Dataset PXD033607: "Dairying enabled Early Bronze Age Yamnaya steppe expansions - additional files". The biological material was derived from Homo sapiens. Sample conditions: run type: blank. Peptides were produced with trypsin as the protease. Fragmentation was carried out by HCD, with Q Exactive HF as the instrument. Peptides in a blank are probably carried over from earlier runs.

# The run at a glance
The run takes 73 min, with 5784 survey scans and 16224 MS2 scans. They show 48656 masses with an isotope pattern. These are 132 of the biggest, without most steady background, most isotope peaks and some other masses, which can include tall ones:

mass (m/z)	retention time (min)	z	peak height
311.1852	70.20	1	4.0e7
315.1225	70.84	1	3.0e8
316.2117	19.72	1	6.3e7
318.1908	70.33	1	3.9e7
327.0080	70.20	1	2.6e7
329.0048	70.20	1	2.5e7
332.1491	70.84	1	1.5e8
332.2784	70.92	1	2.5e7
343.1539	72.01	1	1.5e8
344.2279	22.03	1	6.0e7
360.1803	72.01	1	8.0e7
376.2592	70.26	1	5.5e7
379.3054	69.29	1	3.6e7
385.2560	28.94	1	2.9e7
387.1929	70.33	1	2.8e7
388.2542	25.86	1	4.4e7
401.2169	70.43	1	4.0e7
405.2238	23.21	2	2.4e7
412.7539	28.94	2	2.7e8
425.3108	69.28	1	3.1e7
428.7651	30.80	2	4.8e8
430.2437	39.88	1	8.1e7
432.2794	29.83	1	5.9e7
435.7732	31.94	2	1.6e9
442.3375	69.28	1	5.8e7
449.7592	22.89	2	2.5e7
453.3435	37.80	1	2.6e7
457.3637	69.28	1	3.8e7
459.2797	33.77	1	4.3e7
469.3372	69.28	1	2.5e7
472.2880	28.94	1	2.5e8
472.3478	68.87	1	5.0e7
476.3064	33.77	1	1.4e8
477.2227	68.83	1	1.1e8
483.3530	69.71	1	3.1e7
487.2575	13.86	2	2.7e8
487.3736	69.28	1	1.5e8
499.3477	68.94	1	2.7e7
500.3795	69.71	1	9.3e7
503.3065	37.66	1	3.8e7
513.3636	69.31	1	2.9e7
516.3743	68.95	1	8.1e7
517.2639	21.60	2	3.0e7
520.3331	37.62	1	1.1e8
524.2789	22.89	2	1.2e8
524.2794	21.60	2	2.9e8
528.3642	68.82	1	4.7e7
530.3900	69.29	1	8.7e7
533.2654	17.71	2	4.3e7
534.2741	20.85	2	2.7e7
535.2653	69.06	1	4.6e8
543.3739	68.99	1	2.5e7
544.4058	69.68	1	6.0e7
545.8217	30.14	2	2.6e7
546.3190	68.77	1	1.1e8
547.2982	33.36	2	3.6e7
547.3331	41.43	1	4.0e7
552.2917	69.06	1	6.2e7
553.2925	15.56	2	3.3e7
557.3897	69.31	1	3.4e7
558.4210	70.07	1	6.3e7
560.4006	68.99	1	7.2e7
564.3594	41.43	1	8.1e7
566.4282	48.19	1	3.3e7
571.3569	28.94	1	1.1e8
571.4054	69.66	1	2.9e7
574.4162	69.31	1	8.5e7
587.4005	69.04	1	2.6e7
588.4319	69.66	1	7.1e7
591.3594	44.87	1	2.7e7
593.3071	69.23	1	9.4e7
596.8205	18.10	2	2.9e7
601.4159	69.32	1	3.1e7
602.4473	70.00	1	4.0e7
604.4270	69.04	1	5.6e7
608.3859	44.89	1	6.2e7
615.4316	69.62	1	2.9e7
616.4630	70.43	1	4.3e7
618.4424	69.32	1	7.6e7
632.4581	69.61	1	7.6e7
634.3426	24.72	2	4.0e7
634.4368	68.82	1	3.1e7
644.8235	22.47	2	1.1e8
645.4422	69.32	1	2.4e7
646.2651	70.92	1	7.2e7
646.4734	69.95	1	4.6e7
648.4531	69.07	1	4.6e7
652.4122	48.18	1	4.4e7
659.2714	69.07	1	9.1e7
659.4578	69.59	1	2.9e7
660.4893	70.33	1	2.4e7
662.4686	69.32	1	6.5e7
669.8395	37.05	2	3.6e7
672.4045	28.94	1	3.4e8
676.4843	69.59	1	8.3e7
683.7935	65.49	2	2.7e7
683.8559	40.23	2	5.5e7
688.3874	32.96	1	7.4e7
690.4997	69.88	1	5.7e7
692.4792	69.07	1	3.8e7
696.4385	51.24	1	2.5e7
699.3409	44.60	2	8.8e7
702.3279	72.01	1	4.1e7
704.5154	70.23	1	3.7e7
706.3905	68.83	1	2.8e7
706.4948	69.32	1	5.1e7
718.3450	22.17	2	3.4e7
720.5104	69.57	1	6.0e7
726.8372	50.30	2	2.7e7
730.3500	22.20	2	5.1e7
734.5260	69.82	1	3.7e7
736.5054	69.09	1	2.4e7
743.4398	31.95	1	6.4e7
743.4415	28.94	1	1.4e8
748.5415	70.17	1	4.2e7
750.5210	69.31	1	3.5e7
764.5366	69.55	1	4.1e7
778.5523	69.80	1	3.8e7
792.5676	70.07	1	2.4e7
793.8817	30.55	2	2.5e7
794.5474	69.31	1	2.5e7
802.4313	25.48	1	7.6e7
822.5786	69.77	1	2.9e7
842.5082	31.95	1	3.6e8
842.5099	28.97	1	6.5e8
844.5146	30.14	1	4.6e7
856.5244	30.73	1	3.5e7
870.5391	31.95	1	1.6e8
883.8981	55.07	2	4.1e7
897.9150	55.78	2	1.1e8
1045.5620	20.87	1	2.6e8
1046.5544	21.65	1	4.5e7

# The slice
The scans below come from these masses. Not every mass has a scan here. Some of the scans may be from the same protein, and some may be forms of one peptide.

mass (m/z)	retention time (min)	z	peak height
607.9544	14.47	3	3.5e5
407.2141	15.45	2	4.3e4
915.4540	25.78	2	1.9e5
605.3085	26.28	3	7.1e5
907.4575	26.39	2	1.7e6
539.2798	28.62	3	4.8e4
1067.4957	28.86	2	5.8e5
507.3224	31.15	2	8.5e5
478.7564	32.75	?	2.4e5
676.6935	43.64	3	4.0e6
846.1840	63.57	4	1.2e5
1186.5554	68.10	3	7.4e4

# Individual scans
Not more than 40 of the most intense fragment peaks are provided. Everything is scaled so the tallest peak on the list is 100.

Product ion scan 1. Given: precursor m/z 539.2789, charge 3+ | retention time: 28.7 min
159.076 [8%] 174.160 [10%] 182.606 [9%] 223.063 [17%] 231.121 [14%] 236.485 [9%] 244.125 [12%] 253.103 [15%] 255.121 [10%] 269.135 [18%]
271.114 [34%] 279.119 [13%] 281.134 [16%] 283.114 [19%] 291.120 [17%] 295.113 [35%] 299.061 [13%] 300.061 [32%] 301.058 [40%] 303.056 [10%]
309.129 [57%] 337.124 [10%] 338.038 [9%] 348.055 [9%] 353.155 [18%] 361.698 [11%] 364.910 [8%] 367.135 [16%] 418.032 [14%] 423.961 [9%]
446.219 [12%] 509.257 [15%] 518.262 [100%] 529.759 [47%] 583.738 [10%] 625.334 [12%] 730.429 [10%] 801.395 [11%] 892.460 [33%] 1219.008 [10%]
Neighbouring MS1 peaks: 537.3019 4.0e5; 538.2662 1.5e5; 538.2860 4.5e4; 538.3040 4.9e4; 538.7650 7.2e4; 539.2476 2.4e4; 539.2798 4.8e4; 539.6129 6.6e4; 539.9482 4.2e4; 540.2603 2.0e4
Annotation: -
Match: not identified

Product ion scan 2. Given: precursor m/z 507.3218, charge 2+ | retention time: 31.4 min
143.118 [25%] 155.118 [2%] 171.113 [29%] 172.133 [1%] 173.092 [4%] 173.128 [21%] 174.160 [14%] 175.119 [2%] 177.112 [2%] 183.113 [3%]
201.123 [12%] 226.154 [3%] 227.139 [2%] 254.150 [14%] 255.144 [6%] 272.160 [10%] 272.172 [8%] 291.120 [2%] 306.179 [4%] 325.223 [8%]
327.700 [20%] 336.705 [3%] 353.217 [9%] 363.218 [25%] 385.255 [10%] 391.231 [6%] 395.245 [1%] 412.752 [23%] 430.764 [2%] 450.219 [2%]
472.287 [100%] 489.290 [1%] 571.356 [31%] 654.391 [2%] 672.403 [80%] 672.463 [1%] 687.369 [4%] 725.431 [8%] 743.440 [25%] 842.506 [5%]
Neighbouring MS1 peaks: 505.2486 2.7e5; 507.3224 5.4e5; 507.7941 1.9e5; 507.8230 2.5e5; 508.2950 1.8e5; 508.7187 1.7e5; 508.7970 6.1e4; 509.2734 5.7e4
Annotation:
- 175.119: y1 +R
- 272.172: y2 +P
- 385.255: y3 +L
- 472.287: y4 +S
- 255.144: y2-17
- 306.179: b6-17^2
- 254.150: int(IAS-18)
- 272.160: int(IAS)
Match: RVTIASLPR via the M+1 peak
Conf.: fairly confident
Source protein: Inositol 1,4,5-triphosphate receptor associated 2 (IRAG2, Q12912)

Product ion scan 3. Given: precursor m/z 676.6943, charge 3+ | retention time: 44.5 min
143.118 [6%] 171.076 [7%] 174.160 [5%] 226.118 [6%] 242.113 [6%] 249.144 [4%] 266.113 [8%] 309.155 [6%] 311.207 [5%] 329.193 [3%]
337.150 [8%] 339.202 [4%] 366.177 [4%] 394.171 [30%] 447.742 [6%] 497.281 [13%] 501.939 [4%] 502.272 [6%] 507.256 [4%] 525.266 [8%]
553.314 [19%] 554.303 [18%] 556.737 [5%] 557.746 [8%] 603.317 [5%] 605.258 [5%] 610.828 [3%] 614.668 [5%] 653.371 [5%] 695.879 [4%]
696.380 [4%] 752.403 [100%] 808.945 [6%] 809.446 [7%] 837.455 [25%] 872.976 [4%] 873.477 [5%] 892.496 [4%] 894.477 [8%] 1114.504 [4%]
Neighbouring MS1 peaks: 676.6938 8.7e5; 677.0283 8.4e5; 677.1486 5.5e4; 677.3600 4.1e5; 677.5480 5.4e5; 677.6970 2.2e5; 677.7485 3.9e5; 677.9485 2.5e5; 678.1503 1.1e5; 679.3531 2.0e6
Annotation: -
Match: none found

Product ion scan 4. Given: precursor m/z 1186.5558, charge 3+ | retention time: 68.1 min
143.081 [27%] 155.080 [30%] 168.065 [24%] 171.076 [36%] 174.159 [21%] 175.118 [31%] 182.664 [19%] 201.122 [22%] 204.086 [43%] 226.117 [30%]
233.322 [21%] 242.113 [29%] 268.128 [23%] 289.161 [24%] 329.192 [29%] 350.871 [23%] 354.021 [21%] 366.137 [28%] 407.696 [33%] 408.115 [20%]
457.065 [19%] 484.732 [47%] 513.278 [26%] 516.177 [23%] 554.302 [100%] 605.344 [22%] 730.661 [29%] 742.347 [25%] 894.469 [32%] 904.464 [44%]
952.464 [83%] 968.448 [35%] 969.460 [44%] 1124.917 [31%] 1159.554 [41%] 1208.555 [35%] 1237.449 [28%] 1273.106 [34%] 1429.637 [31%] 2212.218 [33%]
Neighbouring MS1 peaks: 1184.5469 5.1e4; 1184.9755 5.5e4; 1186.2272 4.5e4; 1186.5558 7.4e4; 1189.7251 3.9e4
Annotation:
- 894.469: y8
- 155.080: b2 +GP
Match: GPPGAVGSPGVN[Deamidated]GAPGEAGRDGNPGNDGPPGRDGQPGHK
Conf.: tentative
Alternatives: GPPGAVGSPGVNGAPGEAGRDGNPGN[Deamidated]DGPPGRDGQPGHK (doubtful)
Source protein: Collagen alpha-2(I) chain (COL1A2, P08123), if the peptide is right

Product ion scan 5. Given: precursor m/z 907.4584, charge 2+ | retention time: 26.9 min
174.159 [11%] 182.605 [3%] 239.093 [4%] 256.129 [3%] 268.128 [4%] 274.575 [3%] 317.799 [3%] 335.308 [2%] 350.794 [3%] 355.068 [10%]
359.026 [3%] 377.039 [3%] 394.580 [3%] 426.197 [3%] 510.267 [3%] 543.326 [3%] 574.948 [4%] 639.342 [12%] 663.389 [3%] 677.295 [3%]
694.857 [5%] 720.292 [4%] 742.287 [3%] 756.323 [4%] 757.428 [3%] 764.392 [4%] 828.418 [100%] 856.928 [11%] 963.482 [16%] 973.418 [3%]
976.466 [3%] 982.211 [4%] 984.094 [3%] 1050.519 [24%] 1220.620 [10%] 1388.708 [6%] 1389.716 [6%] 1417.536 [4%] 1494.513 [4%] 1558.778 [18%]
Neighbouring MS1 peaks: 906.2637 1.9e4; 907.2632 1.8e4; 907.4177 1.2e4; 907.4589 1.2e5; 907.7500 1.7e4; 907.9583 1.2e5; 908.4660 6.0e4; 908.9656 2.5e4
Annotation:
- 639.342: y7
- 963.482: y11
- 1050.519: y12 +S
- 1220.620: y14 +GI
- 1558.778: y18
- 828.418: y19^2 +P
- 856.928: y20^2 +G
- 256.129: b3 +TGP
- 764.392: b9
- 268.128: int(GPP[Oxidation])
Match: TGPPGPSGISGPP[Oxidation]GPP[Oxidation]GPAGK
Conf.: doubtful
Source protein: Collagen alpha-2(I) chain (COL1A2, P08123), if the peptide is right

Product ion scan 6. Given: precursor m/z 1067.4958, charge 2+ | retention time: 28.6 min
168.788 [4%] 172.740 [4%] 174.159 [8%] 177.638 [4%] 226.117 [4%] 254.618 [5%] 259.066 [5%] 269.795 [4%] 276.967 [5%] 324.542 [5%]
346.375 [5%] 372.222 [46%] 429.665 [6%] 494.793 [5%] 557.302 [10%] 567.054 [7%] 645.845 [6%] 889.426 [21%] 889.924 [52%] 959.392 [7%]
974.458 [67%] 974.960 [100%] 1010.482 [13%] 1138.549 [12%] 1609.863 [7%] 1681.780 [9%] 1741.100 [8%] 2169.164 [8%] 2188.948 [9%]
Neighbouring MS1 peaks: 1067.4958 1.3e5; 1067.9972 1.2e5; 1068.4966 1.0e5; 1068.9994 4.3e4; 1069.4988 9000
Annotation:
- 372.222: y4
- 557.302: y6 +GQ
- 1010.482: y11
- 1138.549: y13 +AG
- 889.426: y20^2
- 974.458: y22^2 +P[Oxidation]G
- 226.117: int(GPA)
- 974.960: y22^2 iso1
Match: GEP[Oxidation]GPP[Oxidation]GPAGFAGPP[Oxidation]GADGQPGAK
Conf.: doubtful
Source protein: Collagen alpha-1(I) chain (COL1A1, P02452), if the peptide is right

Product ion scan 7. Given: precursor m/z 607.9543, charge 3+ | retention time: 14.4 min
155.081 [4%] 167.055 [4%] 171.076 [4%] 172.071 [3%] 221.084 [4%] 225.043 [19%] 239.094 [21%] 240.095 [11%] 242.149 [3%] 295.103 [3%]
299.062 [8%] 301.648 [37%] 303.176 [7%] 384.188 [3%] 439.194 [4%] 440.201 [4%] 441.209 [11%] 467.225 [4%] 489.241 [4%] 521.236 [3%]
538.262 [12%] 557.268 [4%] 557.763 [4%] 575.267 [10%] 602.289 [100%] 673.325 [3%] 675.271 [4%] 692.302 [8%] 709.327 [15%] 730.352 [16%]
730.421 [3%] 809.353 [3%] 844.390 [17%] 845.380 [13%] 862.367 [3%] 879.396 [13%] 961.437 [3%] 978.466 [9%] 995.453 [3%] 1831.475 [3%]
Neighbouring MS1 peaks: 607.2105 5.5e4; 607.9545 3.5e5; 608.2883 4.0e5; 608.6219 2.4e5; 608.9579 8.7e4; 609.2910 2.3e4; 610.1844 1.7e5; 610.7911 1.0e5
Annotation:
- 602.289: y6
- 301.648: y6^2
- 673.325: y7 +A
- 730.352: y8 +G
- 155.081: b2 +GP
- 995.453: b11
- 575.267: b13^2 +PG
- 441.209: y10-17^2
Match: GPPGESGREGAPGAEGSPGR
Conf.: leaning
Source protein: Collagen alpha-1(I) chain (COL1A1, P02452), if the peptide is right

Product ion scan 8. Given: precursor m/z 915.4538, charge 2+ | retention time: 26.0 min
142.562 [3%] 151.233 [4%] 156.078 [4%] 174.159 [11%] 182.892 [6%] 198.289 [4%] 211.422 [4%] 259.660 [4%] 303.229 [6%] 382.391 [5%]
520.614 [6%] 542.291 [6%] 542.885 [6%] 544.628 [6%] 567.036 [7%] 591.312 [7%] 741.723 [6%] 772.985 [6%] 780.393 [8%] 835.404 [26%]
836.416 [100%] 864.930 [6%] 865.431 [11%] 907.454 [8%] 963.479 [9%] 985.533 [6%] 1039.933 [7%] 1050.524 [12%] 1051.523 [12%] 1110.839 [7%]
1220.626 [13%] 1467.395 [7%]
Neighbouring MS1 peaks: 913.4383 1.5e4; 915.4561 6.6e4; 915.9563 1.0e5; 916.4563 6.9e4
Annotation:
- 542.291: y6
- 963.479: y11
- 1050.524: y12 +S
- 1220.626: y14 +GI
- 836.416: y19^2
- 864.930: y20^2 +G
- 780.393: b9
- 865.431: y20^2 iso1
- 1051.523: y12 iso1
Match: TGPP[Oxidation]GPSGISGPP[Oxidation]GPP[Oxidation]GPAGK
Conf.: doubtful
Source protein: Collagen alpha-2(I) chain (COL1A2, P08123), if the peptide is right

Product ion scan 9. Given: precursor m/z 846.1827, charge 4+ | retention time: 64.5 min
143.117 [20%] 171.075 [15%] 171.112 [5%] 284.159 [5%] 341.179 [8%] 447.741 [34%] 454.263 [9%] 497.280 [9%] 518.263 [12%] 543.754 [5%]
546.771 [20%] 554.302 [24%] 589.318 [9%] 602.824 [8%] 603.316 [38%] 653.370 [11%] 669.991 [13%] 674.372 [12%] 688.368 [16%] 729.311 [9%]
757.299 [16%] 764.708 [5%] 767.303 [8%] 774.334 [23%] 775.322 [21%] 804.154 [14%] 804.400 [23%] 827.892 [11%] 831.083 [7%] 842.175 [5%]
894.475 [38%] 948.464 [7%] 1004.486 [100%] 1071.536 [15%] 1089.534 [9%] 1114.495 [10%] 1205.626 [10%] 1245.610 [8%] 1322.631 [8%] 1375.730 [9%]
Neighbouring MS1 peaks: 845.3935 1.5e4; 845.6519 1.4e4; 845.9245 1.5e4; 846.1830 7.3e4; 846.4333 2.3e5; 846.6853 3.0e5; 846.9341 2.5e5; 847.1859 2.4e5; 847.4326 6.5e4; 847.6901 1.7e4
Annotation: -
Match: no confident match

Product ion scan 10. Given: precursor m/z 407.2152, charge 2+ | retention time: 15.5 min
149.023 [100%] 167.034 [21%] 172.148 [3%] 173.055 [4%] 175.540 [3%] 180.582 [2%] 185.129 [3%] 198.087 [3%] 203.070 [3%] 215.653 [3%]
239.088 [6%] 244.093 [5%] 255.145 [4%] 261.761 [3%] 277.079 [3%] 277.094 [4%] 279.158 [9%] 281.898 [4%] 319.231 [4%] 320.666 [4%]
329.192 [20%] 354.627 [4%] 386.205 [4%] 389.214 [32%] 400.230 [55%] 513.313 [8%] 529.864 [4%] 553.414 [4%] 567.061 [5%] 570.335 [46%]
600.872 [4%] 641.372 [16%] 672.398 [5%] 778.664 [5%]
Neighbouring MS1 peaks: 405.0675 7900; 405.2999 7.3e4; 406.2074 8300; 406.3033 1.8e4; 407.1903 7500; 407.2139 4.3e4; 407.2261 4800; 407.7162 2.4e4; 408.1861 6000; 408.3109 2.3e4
Annotation:
- 329.192: y3 +GPR
- 400.230: y4 +A
- 513.313: y5 +L
- 641.372: y6 +Q
- 173.055: b2 +DG
- 255.145: y2-17
Match: DGQLAGPR
Conf.: confident
Source protein: Prolyl hydroxylase EGLN3 (EGLN3, Q9H6Z9)

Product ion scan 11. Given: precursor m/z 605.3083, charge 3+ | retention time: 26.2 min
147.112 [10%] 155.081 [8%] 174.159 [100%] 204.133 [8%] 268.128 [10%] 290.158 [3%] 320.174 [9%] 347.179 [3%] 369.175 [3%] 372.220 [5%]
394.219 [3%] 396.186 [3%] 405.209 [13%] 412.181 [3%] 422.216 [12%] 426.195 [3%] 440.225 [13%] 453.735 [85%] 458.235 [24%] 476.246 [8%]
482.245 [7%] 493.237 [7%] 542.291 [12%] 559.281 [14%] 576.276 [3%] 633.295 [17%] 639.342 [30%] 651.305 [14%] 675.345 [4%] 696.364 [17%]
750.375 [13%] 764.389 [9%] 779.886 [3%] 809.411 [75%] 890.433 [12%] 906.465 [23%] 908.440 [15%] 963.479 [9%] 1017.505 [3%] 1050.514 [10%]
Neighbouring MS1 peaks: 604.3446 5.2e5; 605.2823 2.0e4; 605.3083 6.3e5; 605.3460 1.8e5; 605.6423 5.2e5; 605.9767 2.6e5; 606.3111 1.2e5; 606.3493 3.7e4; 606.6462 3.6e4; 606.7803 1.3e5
Annotation:
- 147.112: y1 +K
- 204.133: y2 +G
- 372.220: y4 +PA
- 542.291: y6 +P[Oxidation]G
- 639.342: y7 +P
- 320.174: y7^2
- 696.364: y8 +G
- 809.411: y9 +P[Oxidation]
- 405.209: y9^2
- 906.465: y10 +P
- 453.735: y10^2
- 963.479: y11 +G
- 482.245: y11^2
- 1050.514: y12 +S
- 779.886: y18^2
- 651.305: b8
- 764.389: b9 +I
- 908.440: b11 +SG
- 576.276: b7-18
- 633.295: b8-18
- 890.433: b11-18
- 155.081: int(GP)
- 268.128: int(GPP[Oxidation])
- 396.186: int(PGPSG)
- 493.237: int(PPGPSG)
Match: TGPPGPSGISGPP[Oxidation]GPP[Oxidation]GPAGK
Conf.: leaning
Source protein: Collagen alpha-2(I) chain (COL1A2, P08123), if the peptide is right

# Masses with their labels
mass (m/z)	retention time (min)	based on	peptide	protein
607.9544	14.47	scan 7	GPPGESGREGAPGAEGSPGR (uncertain)	COL1A1, if the peptide is right
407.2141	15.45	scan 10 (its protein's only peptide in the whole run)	DGQLAGPR	EGLN3 (rests on one peptide)
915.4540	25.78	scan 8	TGPP[Oxidation]GPSGISGPP[Oxidation]GPP[Oxidation]GPAGK (only a guess)	COL1A2, if the peptide is right
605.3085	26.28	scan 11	TGPPGPSGISGPP[Oxidation]GPP[Oxidation]GPAGK (uncertain)	COL1A2, if the peptide is right
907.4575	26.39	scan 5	TGPPGPSGISGPP[Oxidation]GPP[Oxidation]GPAGK (only a guess)	COL1A2, if the peptide is right
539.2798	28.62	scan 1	unlabelled	-
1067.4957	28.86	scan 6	GEP[Oxidation]GPP[Oxidation]GPAGFAGPP[Oxidation]GADGQPGAK (only a guess)	COL1A1, if the peptide is right
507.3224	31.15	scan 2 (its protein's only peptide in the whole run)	RVTIASLPR via the M+1 peak	IRAG2 (rests on one peptide)
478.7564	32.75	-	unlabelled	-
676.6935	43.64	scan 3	unlabelled	-
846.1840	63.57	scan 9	unlabelled	-
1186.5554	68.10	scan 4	GPPGAVGSPGVN[Deamidated]GAPGEAGRDGNPGNDGPPGRDGQPGHK (only a guess)	COL1A2, if the peptide is right